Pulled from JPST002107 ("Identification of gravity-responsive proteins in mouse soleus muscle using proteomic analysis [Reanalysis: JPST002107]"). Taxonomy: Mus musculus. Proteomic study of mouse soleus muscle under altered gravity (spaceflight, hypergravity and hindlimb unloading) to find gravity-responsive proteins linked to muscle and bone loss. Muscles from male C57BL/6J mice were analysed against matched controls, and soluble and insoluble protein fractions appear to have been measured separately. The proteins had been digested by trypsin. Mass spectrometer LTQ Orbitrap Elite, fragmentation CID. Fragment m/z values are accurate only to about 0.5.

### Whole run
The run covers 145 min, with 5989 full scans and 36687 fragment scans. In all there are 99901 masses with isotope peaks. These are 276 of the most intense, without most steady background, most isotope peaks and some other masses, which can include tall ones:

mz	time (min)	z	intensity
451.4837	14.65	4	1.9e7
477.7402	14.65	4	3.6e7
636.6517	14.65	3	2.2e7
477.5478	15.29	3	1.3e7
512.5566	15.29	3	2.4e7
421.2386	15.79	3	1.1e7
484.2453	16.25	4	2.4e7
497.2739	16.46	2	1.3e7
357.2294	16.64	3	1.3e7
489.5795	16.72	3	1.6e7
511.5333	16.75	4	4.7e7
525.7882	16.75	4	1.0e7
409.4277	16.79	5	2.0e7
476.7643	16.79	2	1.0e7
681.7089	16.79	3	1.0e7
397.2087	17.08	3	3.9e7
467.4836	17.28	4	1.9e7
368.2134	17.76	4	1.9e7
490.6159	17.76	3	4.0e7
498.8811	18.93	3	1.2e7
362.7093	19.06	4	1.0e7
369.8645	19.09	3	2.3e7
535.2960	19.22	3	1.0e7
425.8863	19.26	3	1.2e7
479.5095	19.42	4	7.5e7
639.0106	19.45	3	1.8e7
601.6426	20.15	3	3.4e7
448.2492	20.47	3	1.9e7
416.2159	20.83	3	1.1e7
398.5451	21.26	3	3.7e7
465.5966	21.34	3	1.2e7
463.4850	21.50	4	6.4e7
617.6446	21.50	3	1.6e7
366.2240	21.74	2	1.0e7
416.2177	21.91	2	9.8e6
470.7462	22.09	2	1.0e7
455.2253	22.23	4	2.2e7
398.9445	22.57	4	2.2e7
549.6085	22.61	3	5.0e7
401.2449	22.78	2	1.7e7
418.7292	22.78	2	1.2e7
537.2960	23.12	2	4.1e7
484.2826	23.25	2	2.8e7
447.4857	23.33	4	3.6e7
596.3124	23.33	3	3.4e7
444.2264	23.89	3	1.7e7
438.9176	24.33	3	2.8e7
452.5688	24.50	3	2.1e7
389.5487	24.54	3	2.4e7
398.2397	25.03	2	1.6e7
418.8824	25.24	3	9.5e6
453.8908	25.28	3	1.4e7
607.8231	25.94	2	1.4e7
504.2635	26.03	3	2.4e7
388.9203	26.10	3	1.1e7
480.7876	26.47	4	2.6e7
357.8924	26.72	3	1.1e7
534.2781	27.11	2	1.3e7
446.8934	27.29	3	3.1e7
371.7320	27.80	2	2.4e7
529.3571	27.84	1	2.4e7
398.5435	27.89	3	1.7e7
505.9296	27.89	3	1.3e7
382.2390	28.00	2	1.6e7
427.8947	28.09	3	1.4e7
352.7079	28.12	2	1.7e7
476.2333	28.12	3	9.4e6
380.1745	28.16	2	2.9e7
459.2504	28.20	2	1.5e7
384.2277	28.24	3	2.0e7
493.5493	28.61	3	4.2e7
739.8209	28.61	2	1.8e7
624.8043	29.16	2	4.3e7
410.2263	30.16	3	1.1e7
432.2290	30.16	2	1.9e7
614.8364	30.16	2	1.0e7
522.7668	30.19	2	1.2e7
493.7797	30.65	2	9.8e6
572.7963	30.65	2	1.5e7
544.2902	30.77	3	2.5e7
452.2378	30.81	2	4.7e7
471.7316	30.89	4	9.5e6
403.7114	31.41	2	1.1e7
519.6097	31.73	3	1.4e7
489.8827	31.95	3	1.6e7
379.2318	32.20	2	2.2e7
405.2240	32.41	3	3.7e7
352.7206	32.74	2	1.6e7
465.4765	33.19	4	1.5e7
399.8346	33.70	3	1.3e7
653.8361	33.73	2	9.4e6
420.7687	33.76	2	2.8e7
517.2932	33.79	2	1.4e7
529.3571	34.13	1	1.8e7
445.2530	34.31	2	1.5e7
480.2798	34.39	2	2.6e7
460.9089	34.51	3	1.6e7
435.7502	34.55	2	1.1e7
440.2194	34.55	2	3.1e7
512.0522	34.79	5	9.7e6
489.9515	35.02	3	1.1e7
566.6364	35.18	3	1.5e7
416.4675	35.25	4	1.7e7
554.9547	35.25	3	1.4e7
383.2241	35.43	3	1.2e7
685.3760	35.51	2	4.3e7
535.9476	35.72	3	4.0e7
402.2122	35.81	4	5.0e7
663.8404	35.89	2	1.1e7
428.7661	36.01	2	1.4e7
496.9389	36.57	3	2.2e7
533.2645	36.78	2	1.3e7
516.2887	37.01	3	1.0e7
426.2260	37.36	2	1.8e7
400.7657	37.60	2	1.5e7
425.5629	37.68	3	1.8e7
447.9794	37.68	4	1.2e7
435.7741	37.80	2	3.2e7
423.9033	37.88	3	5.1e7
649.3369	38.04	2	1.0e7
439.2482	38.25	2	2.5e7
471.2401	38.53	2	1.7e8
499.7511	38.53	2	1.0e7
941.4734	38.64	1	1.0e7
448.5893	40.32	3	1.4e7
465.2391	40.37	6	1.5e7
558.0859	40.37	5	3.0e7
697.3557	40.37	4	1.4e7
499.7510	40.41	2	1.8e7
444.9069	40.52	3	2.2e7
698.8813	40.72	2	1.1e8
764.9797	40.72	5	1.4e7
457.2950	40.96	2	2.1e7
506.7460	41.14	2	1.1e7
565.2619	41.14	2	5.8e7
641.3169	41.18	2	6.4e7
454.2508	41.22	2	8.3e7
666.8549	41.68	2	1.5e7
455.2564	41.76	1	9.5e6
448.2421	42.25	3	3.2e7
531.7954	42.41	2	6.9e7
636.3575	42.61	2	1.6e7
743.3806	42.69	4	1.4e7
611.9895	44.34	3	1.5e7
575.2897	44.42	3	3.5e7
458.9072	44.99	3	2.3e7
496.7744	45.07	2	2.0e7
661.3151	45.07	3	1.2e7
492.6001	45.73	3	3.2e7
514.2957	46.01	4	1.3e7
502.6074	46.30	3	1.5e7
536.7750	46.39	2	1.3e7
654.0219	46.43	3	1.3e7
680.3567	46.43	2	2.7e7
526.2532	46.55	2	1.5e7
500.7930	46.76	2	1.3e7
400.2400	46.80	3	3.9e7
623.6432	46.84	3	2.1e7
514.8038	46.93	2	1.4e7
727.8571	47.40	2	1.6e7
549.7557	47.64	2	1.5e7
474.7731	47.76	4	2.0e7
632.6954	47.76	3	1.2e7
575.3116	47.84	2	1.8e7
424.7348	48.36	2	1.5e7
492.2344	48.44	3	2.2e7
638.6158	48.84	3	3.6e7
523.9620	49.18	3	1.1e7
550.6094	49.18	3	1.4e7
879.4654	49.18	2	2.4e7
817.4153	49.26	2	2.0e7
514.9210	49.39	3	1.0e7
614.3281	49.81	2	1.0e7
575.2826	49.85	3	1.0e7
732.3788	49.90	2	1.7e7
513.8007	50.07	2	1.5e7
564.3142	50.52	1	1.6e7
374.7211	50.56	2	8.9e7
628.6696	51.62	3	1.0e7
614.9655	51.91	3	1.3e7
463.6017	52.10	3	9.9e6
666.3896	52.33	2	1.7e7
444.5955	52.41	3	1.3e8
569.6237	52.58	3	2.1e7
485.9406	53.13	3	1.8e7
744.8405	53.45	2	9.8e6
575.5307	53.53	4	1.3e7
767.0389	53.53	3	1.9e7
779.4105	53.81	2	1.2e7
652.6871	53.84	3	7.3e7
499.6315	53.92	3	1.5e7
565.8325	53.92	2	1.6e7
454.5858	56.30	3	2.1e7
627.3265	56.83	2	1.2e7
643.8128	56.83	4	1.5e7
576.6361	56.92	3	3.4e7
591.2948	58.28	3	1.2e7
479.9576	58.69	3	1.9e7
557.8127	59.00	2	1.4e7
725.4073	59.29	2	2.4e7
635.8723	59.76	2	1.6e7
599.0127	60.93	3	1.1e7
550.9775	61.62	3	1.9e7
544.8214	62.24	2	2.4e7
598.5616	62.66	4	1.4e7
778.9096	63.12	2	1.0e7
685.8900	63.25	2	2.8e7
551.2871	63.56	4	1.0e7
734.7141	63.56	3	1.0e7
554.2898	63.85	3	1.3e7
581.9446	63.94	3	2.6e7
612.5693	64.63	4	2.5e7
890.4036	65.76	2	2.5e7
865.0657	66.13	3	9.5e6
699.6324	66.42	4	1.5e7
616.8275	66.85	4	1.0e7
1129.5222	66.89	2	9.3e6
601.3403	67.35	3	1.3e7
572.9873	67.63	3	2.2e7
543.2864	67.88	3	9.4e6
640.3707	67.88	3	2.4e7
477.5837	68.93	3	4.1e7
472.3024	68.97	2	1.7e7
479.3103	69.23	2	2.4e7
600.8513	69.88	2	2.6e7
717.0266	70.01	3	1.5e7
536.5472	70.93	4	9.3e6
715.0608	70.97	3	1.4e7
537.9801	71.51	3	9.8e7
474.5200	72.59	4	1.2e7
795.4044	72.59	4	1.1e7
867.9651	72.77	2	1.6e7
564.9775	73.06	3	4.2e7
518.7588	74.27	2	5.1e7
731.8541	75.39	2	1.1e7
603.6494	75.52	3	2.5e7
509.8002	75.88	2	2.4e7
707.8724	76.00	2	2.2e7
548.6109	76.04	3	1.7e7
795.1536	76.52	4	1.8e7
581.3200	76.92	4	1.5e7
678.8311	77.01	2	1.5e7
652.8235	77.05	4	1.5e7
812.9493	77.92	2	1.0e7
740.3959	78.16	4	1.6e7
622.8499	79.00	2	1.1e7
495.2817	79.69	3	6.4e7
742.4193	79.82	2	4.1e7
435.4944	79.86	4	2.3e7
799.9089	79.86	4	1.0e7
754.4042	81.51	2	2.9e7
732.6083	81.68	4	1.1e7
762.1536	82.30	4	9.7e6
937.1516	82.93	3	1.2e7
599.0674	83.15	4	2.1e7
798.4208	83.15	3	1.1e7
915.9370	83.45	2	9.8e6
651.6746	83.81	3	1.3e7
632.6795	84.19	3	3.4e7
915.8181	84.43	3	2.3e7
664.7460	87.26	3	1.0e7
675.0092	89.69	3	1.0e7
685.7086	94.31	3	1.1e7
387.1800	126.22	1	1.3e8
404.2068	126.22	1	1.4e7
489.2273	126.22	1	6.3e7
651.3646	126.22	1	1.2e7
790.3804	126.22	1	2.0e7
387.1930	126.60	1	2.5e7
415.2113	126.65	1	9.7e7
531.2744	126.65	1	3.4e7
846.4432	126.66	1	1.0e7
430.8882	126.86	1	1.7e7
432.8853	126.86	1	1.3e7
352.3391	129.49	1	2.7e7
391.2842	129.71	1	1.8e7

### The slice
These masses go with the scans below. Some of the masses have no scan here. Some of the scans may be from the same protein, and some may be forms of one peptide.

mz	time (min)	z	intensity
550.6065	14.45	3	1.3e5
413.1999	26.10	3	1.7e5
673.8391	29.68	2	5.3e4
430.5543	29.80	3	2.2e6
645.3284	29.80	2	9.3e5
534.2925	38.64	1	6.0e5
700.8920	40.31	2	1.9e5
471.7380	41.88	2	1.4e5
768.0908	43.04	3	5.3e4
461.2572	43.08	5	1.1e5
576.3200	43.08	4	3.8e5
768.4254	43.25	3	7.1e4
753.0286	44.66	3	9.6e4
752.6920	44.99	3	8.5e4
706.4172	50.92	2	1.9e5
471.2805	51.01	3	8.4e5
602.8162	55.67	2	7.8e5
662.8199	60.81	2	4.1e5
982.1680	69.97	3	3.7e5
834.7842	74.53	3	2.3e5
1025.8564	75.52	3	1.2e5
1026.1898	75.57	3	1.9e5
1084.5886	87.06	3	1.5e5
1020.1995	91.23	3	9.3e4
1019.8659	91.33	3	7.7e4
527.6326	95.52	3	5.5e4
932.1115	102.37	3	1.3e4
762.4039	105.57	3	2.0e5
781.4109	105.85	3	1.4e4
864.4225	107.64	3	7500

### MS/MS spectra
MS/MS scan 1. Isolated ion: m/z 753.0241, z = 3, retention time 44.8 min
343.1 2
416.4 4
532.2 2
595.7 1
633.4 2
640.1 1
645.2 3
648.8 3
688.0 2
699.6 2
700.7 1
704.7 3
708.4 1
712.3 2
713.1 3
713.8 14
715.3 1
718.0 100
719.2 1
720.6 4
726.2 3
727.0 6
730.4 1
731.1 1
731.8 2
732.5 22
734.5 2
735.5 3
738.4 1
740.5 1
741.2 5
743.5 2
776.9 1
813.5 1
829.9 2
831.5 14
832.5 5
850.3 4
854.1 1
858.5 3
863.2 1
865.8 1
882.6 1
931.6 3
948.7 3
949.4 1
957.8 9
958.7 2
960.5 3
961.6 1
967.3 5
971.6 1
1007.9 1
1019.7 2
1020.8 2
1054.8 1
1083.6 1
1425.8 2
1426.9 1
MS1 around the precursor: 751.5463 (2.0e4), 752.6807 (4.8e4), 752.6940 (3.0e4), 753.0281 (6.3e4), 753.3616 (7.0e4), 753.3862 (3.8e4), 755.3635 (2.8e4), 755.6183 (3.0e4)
Explained peaks:
* 532.2 = y4
* 734.5 = y6
* 831.5 = y7
* 416.4 = y7²⁺
* 960.5 = y8
* 688.0 = y13²⁺
* 957.8 = y20²⁺
* 712.3 = b8
* 648.8 = b15²⁺
* 713.8 = b16²⁺
* 735.5 = y14-H2O²⁺
* 832.5 = y7 isotope
* 961.6 = y8 isotope
First choice: DKVPSAGGGIGDGGQEPTTGNWR as its M+1 isotope
Match confidence: possible
Runners-up: DKVPSAGGGIGDGGQ[Deamidated]EPTTGNWR [possible]
From: a variant or close relative of Dynamin-1-like protein (Dnm1l, Q8K1M6), if the peptide is right

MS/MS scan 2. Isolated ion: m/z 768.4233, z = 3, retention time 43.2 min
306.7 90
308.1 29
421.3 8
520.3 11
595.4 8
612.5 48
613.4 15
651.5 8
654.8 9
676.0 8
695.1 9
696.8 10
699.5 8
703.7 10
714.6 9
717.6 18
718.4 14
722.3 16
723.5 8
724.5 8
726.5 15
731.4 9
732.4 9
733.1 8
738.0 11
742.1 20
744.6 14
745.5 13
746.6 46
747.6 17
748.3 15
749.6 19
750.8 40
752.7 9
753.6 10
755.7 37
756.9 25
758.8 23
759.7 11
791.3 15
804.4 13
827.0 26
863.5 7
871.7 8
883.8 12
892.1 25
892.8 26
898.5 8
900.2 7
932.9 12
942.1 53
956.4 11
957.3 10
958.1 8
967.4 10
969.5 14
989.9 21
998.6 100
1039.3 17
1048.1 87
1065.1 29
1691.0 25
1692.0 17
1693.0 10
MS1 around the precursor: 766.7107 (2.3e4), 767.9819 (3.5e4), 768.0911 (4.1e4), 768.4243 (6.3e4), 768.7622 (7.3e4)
Explained peaks:
* 612.5 = y5
* 306.7 = y5²⁺
* 755.7 = y13²⁺
* 791.3 = y14²⁺
* 827.0 = y15²⁺
* 892.8 = y16²⁺
* 942.1 = y17²⁺
* 998.6 = y18²⁺
* 1048.1 = y19²⁺
* 308.1 = b3
* 421.3 = b4
* 520.3 = b5
* 651.5 = b6
* 722.3 = b7
* 1065.1 = b20²⁺
* 613.4 = y5 isotope
First choice: AHVIVMAATN[Deamidated]RPNSIDPALRR
Match confidence: possible
Runners-up: AHVIVMAATNRPN[Deamidated]SIDPALRR [unlikely]; AHVIVMAATNR[Deamidated]PNSIDPALRR [unlikely]
From: Transitional endoplasmic reticulum ATPase (Vcp, Q01853)

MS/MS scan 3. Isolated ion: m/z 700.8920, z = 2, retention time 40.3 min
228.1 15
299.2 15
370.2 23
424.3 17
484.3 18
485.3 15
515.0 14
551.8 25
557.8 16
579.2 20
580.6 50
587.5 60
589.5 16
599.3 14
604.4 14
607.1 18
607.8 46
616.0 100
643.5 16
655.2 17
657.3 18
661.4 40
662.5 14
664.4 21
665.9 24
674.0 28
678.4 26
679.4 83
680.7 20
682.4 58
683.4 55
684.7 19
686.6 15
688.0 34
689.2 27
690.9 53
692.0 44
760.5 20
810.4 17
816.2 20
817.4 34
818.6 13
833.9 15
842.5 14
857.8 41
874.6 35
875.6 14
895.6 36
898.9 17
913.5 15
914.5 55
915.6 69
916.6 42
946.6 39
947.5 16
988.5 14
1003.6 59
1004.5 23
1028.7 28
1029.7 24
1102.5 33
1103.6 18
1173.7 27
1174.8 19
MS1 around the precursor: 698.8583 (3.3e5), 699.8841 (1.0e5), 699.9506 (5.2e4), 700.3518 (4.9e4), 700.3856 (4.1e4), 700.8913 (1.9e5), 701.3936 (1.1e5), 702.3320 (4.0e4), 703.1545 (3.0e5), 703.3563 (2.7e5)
Explained peaks:
* 661.4 = y5
* 760.5 = y6
* 874.6 = y7
* 1003.6 = y8
* 1102.5 = y9
* 551.8 = y9²⁺
* 580.6 = y10²⁺
* 616.0 = y11²⁺
* 299.2 = b4
* 643.5 = y5-H2O
* 810.4 = b9-NH3
* 370.2 = a5
* 662.5 = y5 isotope
* 875.6 = y7 isotope
* 1004.5 = y8 isotope
* 1103.6 = y9 isotope
First choice: GLAGVENVSELK[Carbamidomethyl]K
Match confidence: unlikely
Runners-up: GLAGVENVSE[Carbamidomethyl]LKK [unlikely]; GLAGVENVSELKK[Carbamidomethyl] [unlikely]; [Carbamidomethyl]-GLAGVENVSELKK [unlikely]
From: Glycogen phosphorylase, muscle form (Pygm, Q9WUB3), if the peptide is right

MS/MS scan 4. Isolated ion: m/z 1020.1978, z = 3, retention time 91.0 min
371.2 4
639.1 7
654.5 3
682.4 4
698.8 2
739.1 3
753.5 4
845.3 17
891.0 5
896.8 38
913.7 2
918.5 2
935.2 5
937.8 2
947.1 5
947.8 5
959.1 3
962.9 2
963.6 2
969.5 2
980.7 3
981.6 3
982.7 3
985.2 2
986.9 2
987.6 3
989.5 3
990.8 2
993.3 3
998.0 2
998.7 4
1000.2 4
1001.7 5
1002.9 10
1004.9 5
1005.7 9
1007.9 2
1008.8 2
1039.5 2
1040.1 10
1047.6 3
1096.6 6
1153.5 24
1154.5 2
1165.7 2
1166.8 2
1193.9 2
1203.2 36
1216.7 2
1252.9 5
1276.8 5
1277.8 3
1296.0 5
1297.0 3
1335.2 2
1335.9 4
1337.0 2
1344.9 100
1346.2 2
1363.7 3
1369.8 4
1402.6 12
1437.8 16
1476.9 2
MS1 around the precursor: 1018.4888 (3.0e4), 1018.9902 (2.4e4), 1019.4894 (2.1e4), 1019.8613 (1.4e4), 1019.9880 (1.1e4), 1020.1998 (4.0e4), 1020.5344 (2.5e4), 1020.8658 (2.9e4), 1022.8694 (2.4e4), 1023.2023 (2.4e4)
Explained peaks:
* 1276.8 = y11
* 1363.7 = y12
* 682.4 = y12²⁺
* 1476.9 = y13
* 739.1 = y13²⁺
* 845.3 = y15²⁺
* 918.5 = y16²⁺
* 947.1 = y17²⁺
* 1040.1 = y19²⁺
* 1096.6 = y20²⁺
* 1153.5 = y21²⁺
* 1203.2 = y22²⁺
* 1252.9 = y23²⁺
* 1344.9 = y25²⁺
* 896.8 = y25³⁺
* 1402.6 = y26²⁺
* 1437.8 = y27²⁺
* 371.2 = b4
* 654.5 = b7
* 753.5 = b8
* 1166.8 = b12
* 1002.9 = y18-H2O²⁺ or y18-NH3²⁺
* 1277.8 = y11 isotope
First choice: LAADPSVVNLGQ[Deamidated]GFPDISPPSYVKEELSK
Match confidence: probable
Runners-up: LAADPSVVN[Deamidated]LGQGFPDISPPSYVKEELSK [unlikely]
From: Kynurenine--oxoglutarate transaminase 3 (Kyat3, Q71RI9)

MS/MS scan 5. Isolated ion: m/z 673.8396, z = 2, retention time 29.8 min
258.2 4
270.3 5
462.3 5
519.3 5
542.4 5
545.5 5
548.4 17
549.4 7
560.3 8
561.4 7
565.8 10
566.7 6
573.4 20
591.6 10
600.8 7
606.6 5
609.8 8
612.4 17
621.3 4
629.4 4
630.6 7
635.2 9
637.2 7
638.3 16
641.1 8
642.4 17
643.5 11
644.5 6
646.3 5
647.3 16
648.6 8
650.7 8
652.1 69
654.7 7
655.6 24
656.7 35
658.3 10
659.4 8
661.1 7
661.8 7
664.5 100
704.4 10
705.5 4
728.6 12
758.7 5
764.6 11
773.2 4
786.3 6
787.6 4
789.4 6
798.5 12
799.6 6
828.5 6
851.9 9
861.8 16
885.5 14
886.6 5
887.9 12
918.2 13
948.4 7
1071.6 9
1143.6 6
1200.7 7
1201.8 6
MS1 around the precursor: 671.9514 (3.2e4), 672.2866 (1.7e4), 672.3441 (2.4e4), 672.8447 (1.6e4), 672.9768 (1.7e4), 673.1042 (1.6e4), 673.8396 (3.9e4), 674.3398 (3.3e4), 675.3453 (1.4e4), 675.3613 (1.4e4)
Explained peaks: no assignments
First choice: unknown

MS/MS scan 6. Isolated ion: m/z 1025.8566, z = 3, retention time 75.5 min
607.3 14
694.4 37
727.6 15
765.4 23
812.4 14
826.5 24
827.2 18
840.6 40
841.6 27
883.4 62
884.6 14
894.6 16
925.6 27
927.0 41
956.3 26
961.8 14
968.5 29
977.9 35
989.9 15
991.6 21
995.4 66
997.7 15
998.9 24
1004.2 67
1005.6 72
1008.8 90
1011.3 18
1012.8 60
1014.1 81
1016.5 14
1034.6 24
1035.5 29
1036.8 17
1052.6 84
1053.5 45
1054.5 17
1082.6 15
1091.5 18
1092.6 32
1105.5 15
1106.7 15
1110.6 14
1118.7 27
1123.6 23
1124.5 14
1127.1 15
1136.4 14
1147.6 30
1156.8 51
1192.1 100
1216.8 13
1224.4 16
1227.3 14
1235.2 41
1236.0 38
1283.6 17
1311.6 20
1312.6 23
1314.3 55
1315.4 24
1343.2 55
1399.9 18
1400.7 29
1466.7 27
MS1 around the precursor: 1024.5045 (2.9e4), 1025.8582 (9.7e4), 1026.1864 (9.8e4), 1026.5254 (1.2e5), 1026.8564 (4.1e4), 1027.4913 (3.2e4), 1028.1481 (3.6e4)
Explained peaks:
* 607.3 = y6
* 694.4 = y7
* 765.4 = y8
* 894.6 = y9
* 995.4 = y10
* 1052.6 = y11
* 1123.6 = y12
* 1311.6 = y14
* 998.9 = y20²⁺
* 1118.7 = y23²⁺
* 727.6 = b7
* 840.6 = b8
* 826.5 = b16²⁺
* 883.4 = b17²⁺
* 927.0 = b18²⁺
* 1012.8 = b20²⁺
* 1192.1 = b24²⁺
* 1235.2 = b25²⁺
* 1314.3 = b27²⁺
* 1343.2 = b28²⁺
* 1399.9 = b29²⁺
* 1035.5 = y11-NH3
* 1105.5 = y12-H2O
* 1082.6 = b22-H2O²⁺
* 1034.6 = y21²⁺ or y11-H2O
* 1053.5 = y11 isotope
* 1124.5 = y12 isotope
First choice: VSLAEKVIPAADLSEQISTAGTEASGTGNMK
Match confidence: confident
From: Glycogen phosphorylase, muscle form (Pygm, Q9WUB3)

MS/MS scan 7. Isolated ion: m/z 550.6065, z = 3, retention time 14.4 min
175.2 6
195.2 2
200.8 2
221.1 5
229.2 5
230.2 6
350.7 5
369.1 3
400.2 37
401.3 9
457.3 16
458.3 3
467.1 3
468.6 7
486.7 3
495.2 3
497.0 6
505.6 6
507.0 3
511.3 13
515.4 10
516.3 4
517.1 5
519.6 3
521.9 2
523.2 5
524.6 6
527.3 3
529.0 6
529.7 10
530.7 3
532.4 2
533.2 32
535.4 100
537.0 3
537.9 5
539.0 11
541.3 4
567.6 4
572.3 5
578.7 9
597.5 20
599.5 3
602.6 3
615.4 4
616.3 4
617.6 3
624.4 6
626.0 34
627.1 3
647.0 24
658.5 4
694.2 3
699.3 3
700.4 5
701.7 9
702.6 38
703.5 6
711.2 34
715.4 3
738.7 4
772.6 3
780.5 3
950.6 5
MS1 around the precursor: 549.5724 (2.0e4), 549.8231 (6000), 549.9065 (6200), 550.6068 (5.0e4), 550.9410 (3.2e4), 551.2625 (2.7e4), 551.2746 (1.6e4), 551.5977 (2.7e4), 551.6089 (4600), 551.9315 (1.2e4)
Explained peaks:
* 175.2 = y1
* 457.3 = y3
* 572.3 = y4
* 700.4 = y5
* 497.0 = y7²⁺
* 578.7 = y8²⁺
* 647.0 = y9²⁺
* 711.2 = y10²⁺
* 230.2 = b2
* 495.2 = b4
* 950.6 = b7
* 597.5 = b9²⁺
* 458.3 = y3 isotope
First choice: TQQHYYEKDPK[Carbamidomethyl]R
Match confidence: unlikely
Runners-up: TQQHYYEK[Carbamidomethyl]DPKR [unlikely]; TQQHYYEKD[Carbamidomethyl]PKR [unlikely]
From: Glycogen phosphorylase, muscle form (Pygm, Q9WUB3), if the peptide is right

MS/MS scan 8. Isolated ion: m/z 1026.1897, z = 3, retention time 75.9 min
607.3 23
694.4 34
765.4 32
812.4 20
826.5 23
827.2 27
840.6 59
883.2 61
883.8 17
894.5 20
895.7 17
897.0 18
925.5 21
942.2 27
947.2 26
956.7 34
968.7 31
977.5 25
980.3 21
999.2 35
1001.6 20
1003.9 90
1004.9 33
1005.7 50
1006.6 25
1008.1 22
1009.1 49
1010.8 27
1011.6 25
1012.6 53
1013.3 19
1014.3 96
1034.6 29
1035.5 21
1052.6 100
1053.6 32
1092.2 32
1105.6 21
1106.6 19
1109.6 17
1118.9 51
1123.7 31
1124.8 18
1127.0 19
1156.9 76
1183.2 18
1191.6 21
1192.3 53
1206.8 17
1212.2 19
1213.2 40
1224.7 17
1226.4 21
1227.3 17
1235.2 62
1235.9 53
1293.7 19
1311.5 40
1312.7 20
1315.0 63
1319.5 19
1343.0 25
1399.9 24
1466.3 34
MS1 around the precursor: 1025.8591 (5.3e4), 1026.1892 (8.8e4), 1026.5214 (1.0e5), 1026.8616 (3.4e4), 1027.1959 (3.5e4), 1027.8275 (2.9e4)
Explained peaks:
* 607.3 = y6
* 694.4 = y7
* 765.4 = y8
* 894.5 = y9
* 1052.6 = y11
* 1123.7 = y12
* 1311.5 = y14
* 999.2 = y20²⁺
* 1118.9 = y23²⁺
* 840.6 = b8
* 826.5 = b16²⁺
* 883.2 = b17²⁺
* 1012.6 = b20²⁺
* 1191.6 = b24²⁺
* 1235.2 = b25²⁺
* 1343.0 = b28²⁺
* 1399.9 = b29²⁺
* 1105.6 = y12-H2O
* 1293.7 = y14-H2O
* 1109.6 = y23-H2O²⁺
* 1226.4 = b25-H2O²⁺
* 977.5 = y10-H2O or b19²⁺
* 1034.6 = y21²⁺ or y11-H2O
* 1224.7 = y13 or y25²⁺
* 1053.6 = y11 isotope
* 1124.8 = y12 isotope
* 1312.7 = y14 isotope
First choice: VSLAEKVIPAADLSEQISTAGTEASGTGNMK as its M+1 isotope
Match confidence: probable
From: Glycogen phosphorylase, muscle form (Pygm, Q9WUB3)

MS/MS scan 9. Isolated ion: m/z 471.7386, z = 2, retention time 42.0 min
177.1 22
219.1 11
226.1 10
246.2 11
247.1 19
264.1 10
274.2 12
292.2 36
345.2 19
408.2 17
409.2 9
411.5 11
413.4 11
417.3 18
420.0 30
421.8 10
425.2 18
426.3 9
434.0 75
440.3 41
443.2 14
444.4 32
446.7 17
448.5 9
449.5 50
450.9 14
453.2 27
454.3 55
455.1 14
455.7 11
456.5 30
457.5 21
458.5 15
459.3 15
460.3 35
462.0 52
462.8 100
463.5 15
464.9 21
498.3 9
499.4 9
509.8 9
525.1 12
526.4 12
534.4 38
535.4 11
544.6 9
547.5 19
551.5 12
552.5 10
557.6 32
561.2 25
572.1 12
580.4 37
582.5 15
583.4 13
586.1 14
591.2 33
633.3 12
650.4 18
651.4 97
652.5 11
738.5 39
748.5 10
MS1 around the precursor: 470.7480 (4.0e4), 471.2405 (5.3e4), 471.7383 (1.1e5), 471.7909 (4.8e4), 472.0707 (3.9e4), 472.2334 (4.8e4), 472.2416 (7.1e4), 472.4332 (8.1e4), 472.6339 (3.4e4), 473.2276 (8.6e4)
Explained peaks:
* 417.3 = y3
* 580.4 = y4
* 651.4 = y5
* 738.5 = y6
* 292.2 = b2
* 274.2 = b2-H2O
* 345.2 = b3-H2O
* 177.1 = a1
* 264.1 = a2
* 462.8 = p-H2O²⁺
* 652.5 = y5 isotope
First choice: [Carbamidomethyl]-FSAYLER
Match confidence: likely
From: Glycogen phosphorylase, muscle form (Pygm, Q9WUB3), if the peptide is right

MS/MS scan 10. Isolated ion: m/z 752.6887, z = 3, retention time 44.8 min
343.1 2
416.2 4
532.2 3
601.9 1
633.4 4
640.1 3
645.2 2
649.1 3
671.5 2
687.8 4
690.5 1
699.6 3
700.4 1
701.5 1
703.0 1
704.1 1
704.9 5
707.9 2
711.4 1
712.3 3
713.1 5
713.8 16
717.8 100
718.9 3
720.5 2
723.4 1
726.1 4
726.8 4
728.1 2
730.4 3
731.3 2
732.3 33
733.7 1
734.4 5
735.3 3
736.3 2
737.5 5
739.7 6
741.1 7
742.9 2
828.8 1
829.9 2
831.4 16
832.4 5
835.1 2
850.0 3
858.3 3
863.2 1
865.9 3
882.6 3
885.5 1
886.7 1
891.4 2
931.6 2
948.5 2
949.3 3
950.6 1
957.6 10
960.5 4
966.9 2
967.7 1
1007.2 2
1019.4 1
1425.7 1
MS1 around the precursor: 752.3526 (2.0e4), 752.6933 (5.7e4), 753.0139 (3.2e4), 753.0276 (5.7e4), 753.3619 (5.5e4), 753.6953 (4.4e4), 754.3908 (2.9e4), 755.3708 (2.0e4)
Explained peaks:
* 532.2 = y4
* 633.4 = y5
* 734.4 = y6
* 831.4 = y7
* 960.5 = y8
* 687.8 = y13²⁺
* 829.9 = y17²⁺
* 957.6 = y20²⁺
* 1007.2 = y21²⁺
* 712.3 = b8
* 649.1 = b15²⁺
* 1425.7 = b16
* 713.8 = b16²⁺
* 832.4 = y7 isotope
First choice: DKVPSAGGGIGDGGQEPTTGNWR
Match confidence: probable
From: a variant or close relative of Dynamin-1-like protein (Dnm1l, Q8K1M6)

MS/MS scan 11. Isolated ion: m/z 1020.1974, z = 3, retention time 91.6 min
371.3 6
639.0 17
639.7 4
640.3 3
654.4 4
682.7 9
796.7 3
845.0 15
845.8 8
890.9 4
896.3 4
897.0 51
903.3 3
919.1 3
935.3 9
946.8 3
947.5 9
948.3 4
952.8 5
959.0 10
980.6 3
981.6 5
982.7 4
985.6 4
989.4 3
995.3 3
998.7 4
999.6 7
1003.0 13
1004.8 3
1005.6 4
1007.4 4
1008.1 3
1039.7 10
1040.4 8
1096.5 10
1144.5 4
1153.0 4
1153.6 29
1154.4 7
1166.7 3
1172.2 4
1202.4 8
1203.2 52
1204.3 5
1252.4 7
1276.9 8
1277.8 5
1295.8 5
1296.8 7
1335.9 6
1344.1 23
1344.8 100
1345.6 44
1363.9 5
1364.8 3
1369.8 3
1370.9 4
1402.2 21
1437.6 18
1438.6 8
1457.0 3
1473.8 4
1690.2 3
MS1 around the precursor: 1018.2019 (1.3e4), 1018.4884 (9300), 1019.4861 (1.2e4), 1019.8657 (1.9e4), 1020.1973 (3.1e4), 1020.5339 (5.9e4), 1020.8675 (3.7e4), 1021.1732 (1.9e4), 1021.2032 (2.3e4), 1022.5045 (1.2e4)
Explained peaks:
* 1276.9 = y11
* 639.0 = y11²⁺
* 1363.9 = y12
* 682.7 = y12²⁺
* 845.0 = y15²⁺
* 1039.7 = y19²⁺
* 1096.5 = y20²⁺
* 1153.6 = y21²⁺
* 1203.2 = y22²⁺
* 1344.8 = y25²⁺
* 897.0 = y25³⁺
* 1402.2 = y26²⁺
* 935.3 = y26³⁺
* 1437.6 = y27²⁺
* 959.0 = y27³⁺
* 371.3 = b4
* 654.4 = b7
* 980.6 = b10
* 1166.7 = b12
* 1457.0 = b28²⁺
* 1277.8 = y11 isotope
* 1364.8 = y12 isotope
First choice: LAADPSVVNLGQ[Deamidated]GFPDISPPSYVKEELSK
Match confidence: possible
Runners-up: LAADPSVVN[Deamidated]LGQGFPDISPPSYVKEELSK [unlikely]
From: Kynurenine--oxoglutarate transaminase 3 (Kyat3, Q71RI9), if the peptide is right

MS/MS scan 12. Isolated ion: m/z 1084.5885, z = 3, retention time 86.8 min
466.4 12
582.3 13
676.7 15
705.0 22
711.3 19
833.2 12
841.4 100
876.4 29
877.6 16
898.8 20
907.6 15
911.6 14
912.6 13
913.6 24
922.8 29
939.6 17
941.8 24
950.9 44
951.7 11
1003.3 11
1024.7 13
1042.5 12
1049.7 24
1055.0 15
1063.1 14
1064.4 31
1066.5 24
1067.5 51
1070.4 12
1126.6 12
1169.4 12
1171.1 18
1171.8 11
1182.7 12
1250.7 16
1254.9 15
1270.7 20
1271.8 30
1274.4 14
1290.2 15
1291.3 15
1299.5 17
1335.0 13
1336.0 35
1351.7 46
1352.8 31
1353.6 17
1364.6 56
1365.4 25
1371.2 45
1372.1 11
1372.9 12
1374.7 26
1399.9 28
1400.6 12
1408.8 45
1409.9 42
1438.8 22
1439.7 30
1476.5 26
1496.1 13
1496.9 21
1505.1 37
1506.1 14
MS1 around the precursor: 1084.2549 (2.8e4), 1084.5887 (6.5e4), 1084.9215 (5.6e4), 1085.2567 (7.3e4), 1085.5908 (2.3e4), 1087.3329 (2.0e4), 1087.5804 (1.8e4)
Explained peaks:
* 1254.9 = y12
* 1351.7 = y13
* 1438.8 = y14
* 1126.6 = b10
* 1439.7 = b13
* 950.9 = b18²⁺
* 1064.4 = b20²⁺
* 1364.6 = b26²⁺
* 1399.9 = b27²⁺
* 1505.1 = b29²⁺
* 1352.8 = y13 isotope
First choice: K[Carboxymethyl]YTLPPGVDPTLVSSSLSPEGTLTVEAPLPK
Match confidence: unlikely
From: Heat shock protein beta-1 (Hspb1, P14602), if the peptide is right

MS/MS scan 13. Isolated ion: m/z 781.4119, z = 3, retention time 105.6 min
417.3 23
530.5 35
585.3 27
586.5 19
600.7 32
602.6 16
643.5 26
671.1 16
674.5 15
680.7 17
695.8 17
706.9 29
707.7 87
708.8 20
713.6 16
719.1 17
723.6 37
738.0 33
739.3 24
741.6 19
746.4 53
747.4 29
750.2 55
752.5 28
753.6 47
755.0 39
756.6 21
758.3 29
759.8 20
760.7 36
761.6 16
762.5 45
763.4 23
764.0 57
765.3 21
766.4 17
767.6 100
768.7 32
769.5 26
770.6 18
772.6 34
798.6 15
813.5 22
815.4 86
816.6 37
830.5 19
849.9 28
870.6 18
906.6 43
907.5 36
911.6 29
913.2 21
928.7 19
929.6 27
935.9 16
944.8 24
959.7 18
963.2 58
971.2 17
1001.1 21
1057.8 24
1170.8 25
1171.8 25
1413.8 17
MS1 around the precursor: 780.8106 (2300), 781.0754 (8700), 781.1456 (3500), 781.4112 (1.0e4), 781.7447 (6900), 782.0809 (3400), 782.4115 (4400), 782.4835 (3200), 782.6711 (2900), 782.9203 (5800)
Explained peaks: no assignments
First choice: unknown

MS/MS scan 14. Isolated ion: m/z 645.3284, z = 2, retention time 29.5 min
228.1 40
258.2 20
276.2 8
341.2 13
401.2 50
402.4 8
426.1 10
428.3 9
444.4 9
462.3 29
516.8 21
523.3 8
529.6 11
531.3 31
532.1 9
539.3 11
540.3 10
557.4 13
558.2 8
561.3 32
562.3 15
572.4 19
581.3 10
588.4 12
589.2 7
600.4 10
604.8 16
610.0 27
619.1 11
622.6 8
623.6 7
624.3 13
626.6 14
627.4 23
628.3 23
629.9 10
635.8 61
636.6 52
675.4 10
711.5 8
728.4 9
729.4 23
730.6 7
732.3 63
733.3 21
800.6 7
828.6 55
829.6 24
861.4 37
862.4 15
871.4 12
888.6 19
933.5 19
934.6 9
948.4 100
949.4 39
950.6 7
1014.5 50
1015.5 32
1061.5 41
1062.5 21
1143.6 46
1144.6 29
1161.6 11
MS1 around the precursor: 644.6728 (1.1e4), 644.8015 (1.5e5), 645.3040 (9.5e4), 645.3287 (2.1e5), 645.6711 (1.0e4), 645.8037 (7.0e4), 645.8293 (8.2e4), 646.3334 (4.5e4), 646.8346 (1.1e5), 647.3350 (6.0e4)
Explained peaks:
* 276.2 = y2
* 462.3 = y3
* 561.3 = y4
* 933.5 = y7
* 516.8 = y8²⁺
* 1161.6 = y9
* 581.3 = y9²⁺
* 610.0 = y10²⁺
* 258.2 = b3
* 600.4 = b6
* 729.4 = b7
* 1014.5 = b9
* 1143.6 = b10
* 711.5 = b7-H2O
* 800.6 = a8
* 562.3 = y4 isotope
* 730.6 = b7 isotope
* 934.6 = y7 isotope
* 1015.5 = b9 isotope
First choice: AGEVSREVWEK
Match confidence: confident
From: Long-chain specific acyl-CoA dehydrogenase, mitochondrial (Acadl, P51174)

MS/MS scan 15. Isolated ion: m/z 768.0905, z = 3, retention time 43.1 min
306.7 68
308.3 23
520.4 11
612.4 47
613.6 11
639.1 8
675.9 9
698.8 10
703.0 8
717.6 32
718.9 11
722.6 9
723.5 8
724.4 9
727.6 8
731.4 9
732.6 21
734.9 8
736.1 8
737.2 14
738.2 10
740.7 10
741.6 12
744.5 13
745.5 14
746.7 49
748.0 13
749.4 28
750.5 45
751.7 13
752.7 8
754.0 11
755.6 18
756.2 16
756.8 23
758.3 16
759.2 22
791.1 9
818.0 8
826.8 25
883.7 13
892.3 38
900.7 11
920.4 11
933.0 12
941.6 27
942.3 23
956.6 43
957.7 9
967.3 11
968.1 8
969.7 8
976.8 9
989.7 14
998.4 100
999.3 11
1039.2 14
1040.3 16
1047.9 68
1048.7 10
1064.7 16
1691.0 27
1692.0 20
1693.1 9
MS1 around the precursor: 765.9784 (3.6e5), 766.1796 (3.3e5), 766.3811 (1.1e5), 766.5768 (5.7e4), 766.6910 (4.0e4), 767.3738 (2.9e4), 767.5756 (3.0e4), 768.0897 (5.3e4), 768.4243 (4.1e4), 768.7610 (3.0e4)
Explained peaks:
* 612.4 = y5
* 306.7 = y5²⁺
* 727.6 = y6
* 755.6 = y13²⁺
* 791.1 = y14²⁺
* 826.8 = y15²⁺
* 892.3 = y16²⁺
* 941.6 = y17²⁺
* 998.4 = y18²⁺
* 1047.9 = y19²⁺
* 308.3 = b3
* 520.4 = b5
* 722.6 = b7
* 1691.0 = b16
* 1064.7 = b20²⁺
* 639.1 = y11-H2O²⁺
* 746.7 = y13-H2O²⁺
* 613.6 = y5 isotope
* 1692.0 = b16 isotope
First choice: AHVIVMAATNRPNSIDPALRR
Match confidence: confident
From: Transitional endoplasmic reticulum ATPase (Vcp, Q01853)

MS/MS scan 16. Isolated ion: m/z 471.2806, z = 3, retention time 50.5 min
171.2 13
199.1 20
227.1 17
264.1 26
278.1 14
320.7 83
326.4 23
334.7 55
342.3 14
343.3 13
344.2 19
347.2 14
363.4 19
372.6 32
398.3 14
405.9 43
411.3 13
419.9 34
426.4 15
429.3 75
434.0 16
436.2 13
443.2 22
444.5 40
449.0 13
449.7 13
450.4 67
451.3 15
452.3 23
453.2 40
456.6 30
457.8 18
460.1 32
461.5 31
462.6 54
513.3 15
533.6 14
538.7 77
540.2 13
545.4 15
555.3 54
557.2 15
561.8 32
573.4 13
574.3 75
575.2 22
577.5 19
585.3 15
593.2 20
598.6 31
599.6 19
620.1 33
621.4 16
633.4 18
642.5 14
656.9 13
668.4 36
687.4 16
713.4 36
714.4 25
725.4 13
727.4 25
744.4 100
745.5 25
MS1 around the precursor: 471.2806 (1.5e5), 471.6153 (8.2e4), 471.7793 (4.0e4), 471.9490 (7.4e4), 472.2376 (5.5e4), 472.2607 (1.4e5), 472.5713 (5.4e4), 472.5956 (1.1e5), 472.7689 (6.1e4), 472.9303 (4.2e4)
Explained peaks:
* 347.2 = y3
* 460.1 = y4
* 574.3 = y5
* 687.4 = y6
* 344.2 = y6²⁺
* 744.4 = y7
* 372.6 = y7²⁺
* 429.3 = y8²⁺
* 642.5 = y12²⁺
* 555.3 = b6
* 278.1 = b6²⁺
* 668.4 = b7
* 334.7 = b7²⁺
* 725.4 = b8
* 363.4 = b8²⁺
* 419.9 = b9²⁺
* 533.6 = b11²⁺
* 633.4 = b13²⁺ or y12-H2O²⁺
* 575.2 = y5 isotope
* 745.5 = y7 isotope
First choice: AGKQGLLGINIAEK
Match confidence: confident
From: Long-chain specific acyl-CoA dehydrogenase, mitochondrial (Acadl, P51174)

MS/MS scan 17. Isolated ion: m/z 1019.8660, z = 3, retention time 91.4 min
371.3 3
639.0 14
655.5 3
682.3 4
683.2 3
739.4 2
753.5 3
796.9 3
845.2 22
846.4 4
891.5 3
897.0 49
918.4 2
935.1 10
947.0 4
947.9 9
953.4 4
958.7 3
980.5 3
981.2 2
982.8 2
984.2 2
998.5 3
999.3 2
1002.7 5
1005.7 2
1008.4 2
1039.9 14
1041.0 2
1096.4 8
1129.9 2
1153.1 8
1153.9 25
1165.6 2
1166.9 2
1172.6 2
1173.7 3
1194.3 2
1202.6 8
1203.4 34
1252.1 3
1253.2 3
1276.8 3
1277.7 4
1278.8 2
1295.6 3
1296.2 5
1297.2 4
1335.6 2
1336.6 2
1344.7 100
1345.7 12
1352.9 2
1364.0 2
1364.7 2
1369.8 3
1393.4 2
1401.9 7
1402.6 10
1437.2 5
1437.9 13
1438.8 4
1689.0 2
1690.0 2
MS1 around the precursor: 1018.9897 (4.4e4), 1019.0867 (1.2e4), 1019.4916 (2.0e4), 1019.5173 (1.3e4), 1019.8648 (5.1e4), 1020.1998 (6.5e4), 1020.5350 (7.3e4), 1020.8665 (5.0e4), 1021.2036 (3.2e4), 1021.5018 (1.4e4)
Compared with scan 4, the neutral mass is about 1.00 Da lighter. Shared peaks include scan 4's b8, y11, y15²⁺, y16²⁺, y17²⁺, y19²⁺, y20²⁺ and y21²⁺.
Explained peaks:
* 1276.8 = y11
* 639.0 = y11²⁺
* 1689.0 = y15
* 845.2 = y15²⁺
* 918.4 = y16²⁺
* 947.0 = y17²⁺
* 1039.9 = y19²⁺
* 1096.4 = y20²⁺
* 1153.1 = y21²⁺
* 1202.6 = y22²⁺
* 1252.1 = y23²⁺
* 1295.6 = y24²⁺
* 1401.9 = y26²⁺
* 935.1 = y26³⁺
* 1437.2 = y27²⁺
* 371.3 = b4
* 753.5 = b8
* 980.5 = b10
* 1165.6 = b12
* 1369.8 = b14
* 891.5 = b18²⁺
* 1690.0 = y15 isotope
First choice: LAADPSVVNLGQGFPDISPPSYVKEELSK
Match confidence: confident
From: Kynurenine--oxoglutarate transaminase 3 (Kyat3, Q71RI9)

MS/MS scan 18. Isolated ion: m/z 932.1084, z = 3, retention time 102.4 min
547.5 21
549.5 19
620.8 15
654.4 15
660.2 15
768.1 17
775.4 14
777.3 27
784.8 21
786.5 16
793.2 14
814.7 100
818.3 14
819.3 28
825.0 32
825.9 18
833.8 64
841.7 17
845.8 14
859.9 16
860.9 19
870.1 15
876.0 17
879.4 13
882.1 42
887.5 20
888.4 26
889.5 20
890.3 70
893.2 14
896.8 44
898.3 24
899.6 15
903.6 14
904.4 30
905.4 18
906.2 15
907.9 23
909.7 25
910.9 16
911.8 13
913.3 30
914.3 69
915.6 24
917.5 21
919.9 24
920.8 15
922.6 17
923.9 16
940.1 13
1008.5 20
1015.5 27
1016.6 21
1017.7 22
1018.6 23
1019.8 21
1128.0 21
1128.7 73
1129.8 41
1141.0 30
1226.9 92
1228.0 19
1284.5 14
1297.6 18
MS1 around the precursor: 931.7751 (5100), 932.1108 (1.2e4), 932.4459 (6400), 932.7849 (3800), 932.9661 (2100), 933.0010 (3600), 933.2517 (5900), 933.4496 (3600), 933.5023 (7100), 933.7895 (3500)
Explained peaks:
* 654.4 = y6
* 914.3 = y8
* 1015.5 = y9
* 1226.9 = y24²⁺
* 833.8 = b18²⁺
* 890.3 = b19²⁺
* 825.0 = b18-H2O²⁺
* 1128.7 = y10 or b23²⁺
* 1016.6 = y9 isotope
First choice: GGNIGDGGGAADRVIN[Deamidated]QILTEMDGM[Oxidation]STK
Match confidence: unlikely
Runners-up: GGNIGDGGGAADRVINQ[Deamidated]ILTEMDGM[Oxidation]STK [unlikely]; GGNIGDGGGAADRVIN[Deamidated]QILTEM[Oxidation]DGMSTK [unlikely]; GGNIGDGGGAADRVINQILTEMDGM[Oxidation]STK as its M+1 isotope [unlikely]
From: Transitional endoplasmic reticulum ATPase (Vcp, Q01853), if the peptide is right

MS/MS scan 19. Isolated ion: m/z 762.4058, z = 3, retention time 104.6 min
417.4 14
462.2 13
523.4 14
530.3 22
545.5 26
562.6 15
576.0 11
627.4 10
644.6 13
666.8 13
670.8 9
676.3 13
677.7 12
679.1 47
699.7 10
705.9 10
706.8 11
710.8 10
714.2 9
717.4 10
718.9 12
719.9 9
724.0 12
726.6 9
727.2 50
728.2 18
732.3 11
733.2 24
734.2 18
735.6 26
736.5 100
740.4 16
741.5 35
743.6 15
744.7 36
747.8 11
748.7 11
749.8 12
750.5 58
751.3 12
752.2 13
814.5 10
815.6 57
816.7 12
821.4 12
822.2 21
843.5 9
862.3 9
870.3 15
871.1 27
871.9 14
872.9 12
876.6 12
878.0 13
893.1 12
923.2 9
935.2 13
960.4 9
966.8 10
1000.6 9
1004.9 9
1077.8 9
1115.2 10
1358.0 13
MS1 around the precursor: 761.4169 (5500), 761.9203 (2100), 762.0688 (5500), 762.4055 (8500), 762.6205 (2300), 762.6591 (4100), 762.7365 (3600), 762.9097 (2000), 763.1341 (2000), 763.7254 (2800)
Explained peaks:
* 417.4 = y3
* 530.3 = y4
* 815.6 = y7
* 822.2 = y14²⁺
* 545.5 = b6
* 743.6 = b8
* 1000.6 = b10
* 679.1 = b13²⁺
* 735.6 = b14²⁺
* 878.0 = b17²⁺
* 741.5 = y6-NH3
* 816.7 = y7 isotope
First choice: VGIGAFPTEQINEIGDLLQNR as its M+1 isotope
Match confidence: probable
From: Adenylosuccinate synthetase isozyme 1 (Adss1, P28650)

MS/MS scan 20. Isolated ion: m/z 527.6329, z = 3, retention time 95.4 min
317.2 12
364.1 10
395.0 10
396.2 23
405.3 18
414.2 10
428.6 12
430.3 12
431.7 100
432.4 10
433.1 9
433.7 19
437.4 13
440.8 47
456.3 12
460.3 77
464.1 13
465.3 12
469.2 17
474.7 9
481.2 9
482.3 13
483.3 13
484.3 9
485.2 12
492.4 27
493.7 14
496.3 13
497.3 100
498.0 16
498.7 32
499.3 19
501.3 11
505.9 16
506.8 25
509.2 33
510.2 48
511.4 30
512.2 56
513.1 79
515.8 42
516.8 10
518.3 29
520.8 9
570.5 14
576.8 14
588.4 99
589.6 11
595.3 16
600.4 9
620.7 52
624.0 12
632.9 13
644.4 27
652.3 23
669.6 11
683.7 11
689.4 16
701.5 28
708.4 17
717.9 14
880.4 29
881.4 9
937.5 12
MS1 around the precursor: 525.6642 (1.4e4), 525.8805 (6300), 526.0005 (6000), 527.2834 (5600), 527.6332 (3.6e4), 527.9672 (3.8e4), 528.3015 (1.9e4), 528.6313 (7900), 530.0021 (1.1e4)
Explained peaks: no assignments
First choice: none found

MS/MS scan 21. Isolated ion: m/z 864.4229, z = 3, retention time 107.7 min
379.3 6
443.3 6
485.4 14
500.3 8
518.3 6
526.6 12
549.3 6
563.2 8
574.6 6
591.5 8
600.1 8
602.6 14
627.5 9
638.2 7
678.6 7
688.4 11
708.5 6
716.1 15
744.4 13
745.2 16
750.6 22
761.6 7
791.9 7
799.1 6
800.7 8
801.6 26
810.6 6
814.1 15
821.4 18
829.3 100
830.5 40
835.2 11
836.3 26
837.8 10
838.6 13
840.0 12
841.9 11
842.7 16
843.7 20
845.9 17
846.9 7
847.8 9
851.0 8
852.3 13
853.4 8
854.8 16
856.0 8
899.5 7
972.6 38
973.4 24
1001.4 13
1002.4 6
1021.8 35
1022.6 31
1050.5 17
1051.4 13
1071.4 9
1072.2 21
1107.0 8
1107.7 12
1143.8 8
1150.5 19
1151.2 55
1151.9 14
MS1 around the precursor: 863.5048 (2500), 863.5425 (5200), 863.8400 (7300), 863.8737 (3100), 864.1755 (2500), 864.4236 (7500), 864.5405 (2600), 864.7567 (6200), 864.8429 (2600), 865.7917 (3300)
Explained peaks:
* 972.6 = y15²⁺
* 1021.8 = y16²⁺
* 1107.0 = y18²⁺
* 1150.5 = y19²⁺
* 379.3 = b3
* 549.3 = b5
* 1071.4 = b18²⁺ or y17²⁺
First choice: [Carbamidomethyl]-AYSAVVFDSLINFVC[Carbamidomethyl]HTC[Carbamidomethyl]FKR
Match confidence: unlikely
From: Histone-lysine N-methyltransferase Smyd1 (Smyd1, P97443), if the peptide is right

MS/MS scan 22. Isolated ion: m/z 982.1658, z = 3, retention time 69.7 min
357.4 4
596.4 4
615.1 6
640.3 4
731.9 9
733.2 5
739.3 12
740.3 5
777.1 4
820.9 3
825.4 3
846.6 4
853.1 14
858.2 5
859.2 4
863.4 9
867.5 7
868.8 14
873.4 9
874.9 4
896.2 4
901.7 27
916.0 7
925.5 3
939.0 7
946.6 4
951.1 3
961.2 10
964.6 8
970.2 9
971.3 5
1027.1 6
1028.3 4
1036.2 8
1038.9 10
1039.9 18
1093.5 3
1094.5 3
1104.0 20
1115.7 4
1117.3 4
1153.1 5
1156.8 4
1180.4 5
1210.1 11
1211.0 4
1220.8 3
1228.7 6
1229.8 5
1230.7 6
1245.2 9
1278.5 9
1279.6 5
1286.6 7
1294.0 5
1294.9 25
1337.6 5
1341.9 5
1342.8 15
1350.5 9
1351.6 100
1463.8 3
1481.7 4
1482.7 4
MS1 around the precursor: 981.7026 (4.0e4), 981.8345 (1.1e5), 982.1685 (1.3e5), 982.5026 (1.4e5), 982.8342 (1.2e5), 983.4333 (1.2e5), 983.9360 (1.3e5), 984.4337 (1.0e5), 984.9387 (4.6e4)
Explained peaks:
* 873.4 = y7
* 1463.8 = y12
* 846.6 = y14²⁺
* 1039.9 = y17²⁺
* 1104.0 = y18²⁺
* 1153.1 = y19²⁺
* 1210.1 = y20²⁺
* 1278.5 = y21²⁺
* 853.1 = y21³⁺
* 640.3 = b5
* 739.3 = b6
* 867.5 = b7
* 964.6 = b8
* 1093.5 = b9
* 1481.7 = b12
* 777.1 = b13²⁺
* 916.0 = b15²⁺
* 1245.2 = b20²⁺
* 1294.9 = b21²⁺
* 863.4 = b21³⁺
* 1351.6 = b22²⁺
* 740.3 = b6 isotope
* 1482.7 = b12 isotope
First choice: LQFHNVKPEC[Carbamidomethyl]LDAYN[Deamidated]KIC[Carbamidomethyl]QEVLPK
Match confidence: possible
Runners-up: LQFHNVKPEC[Carbamidomethyl]LDAYNKIC[Carbamidomethyl]Q[Deamidated]EVLPK [unlikely]; LQFHNVKPEC[Carbamidomethyl]LDAYNKIC[Carbamidomethyl]QEVLPK as its M+1 isotope [unlikely]
From: Protein NipSnap homolog 2 (Nipsnap2, O55126)

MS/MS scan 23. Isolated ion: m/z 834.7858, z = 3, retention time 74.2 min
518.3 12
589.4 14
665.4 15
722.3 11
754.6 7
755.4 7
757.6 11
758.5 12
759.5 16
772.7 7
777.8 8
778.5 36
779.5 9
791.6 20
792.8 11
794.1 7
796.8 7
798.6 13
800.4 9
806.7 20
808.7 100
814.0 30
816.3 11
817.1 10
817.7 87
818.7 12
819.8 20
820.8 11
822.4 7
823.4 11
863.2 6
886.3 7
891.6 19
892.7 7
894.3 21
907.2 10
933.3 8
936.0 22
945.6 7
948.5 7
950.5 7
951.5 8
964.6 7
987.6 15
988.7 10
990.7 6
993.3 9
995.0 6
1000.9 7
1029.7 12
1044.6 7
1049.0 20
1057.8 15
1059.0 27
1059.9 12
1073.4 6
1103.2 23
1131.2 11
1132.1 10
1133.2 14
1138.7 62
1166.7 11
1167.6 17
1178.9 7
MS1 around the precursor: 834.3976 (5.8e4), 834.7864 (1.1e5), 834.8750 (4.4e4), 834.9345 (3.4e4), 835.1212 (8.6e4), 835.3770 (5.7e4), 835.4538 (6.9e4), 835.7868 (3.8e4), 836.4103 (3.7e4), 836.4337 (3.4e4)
Explained peaks:
* 665.4 = y7
* 778.5 = y8
* 891.6 = y9
* 990.7 = y10
* 758.5 = y14²⁺
* 886.3 = y16²⁺
* 993.3 = y18²⁺
* 1057.8 = y19²⁺
* 1131.2 = y20²⁺
* 1166.7 = y21²⁺
* 518.3 = b5
* 987.6 = b9
* 806.7 = b14²⁺
* 863.2 = b15²⁺
* 1178.9 = b22²⁺
* 779.5 = y8 isotope
* 892.7 = y9 isotope
* 988.7 = b9 isotope
First choice: GIAFEDVRVPK[Carbamidomethyl]ENVLIGEGAGFK
Match confidence: possible
Runners-up: GIAFEDVRVPKE[Carbamidomethyl]NVLIGEGAGFK [unlikely]; GIAFED[Carbamidomethyl]VRVPKENVLIGEGAGFK [unlikely]; GIAFE[Carbamidomethyl]DVRVPKENVLIGEGAGFK [unlikely]
From: Medium-chain specific acyl-CoA dehydrogenase, mitochondrial (Acadm, P45952), if the peptide is right

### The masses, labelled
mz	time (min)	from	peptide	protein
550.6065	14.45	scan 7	TQQHYYEKDPK[Carbamidomethyl]R (only a guess)	Pygm, if the peptide is right
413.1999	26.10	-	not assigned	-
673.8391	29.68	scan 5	not assigned	-
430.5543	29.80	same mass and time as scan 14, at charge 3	AGEVSREVWEK	Acadl
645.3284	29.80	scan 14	AGEVSREVWEK	Acadl
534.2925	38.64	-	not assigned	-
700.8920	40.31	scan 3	GLAGVENVSELK[Carbamidomethyl]K (only a guess)	Pygm, if the peptide is right
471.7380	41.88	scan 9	[Carbamidomethyl]-FSAYLER (uncertain)	Pygm, if the peptide is right
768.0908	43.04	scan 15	AHVIVMAATNRPNSIDPALRR	Vcp
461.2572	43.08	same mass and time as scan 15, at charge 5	AHVIVMAATNRPNSIDPALRR	Vcp
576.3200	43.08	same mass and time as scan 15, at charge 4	AHVIVMAATNRPNSIDPALRR	Vcp
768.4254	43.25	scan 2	AHVIVMAATN[Deamidated]RPNSIDPALRR (site uncertain)	Vcp
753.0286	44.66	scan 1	DKVPSAGGGIGDGGQEPTTGNWR as its M+1 isotope (only a guess)	a variant or close relative of Dnm1l, if the peptide is right
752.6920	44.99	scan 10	DKVPSAGGGIGDGGQEPTTGNWR	a variant or close relative of Dnm1l
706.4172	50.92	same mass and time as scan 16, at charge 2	AGKQGLLGINIAEK	Acadl
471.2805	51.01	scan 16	AGKQGLLGINIAEK	Acadl
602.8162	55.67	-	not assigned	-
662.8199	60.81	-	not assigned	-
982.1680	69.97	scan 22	LQFHNVKPEC[Carbamidomethyl]LDAYN[Deamidated]KIC[Carbamidomethyl]QEVLPK (modification uncertain)	Nipsnap2
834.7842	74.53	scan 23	GIAFEDVRVPK[Carbamidomethyl]ENVLIGEGAGFK (only a guess)	Acadm, if the peptide is right
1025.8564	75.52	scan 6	VSLAEKVIPAADLSEQISTAGTEASGTGNMK	Pygm
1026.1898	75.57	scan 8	VSLAEKVIPAADLSEQISTAGTEASGTGNMK as its M+1 isotope	Pygm
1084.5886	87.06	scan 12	K[Carboxymethyl]YTLPPGVDPTLVSSSLSPEGTLTVEAPLPK (only a guess)	Hspb1, if the peptide is right
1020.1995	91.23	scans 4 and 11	LAADPSVVNLGQ[Deamidated]GFPDISPPSYVKEELSK (site uncertain)	Kyat3
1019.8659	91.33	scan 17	LAADPSVVNLGQGFPDISPPSYVKEELSK	Kyat3
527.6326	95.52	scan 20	not assigned	-
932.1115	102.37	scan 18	GGNIGDGGGAADRVIN[Deamidated]QILTEMDGM[Oxidation]STK (only a guess)	Vcp, if the peptide is right
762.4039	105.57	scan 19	VGIGAFPTEQINEIGDLLQNR as its M+1 isotope	Adss1
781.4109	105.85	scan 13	not assigned	-
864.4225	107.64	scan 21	[Carbamidomethyl]-AYSAVVFDSLINFVC[Carbamidomethyl]HTC[Carbamidomethyl]FKR (only a guess)	Smyd1, if the peptide is right

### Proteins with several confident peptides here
- Scans 14 and 16: 2 peptides of Long-chain specific acyl-CoA dehydrogenase, mitochondrial (Acadl, P51174). These scans cover residues 82-106 of its 430 residues.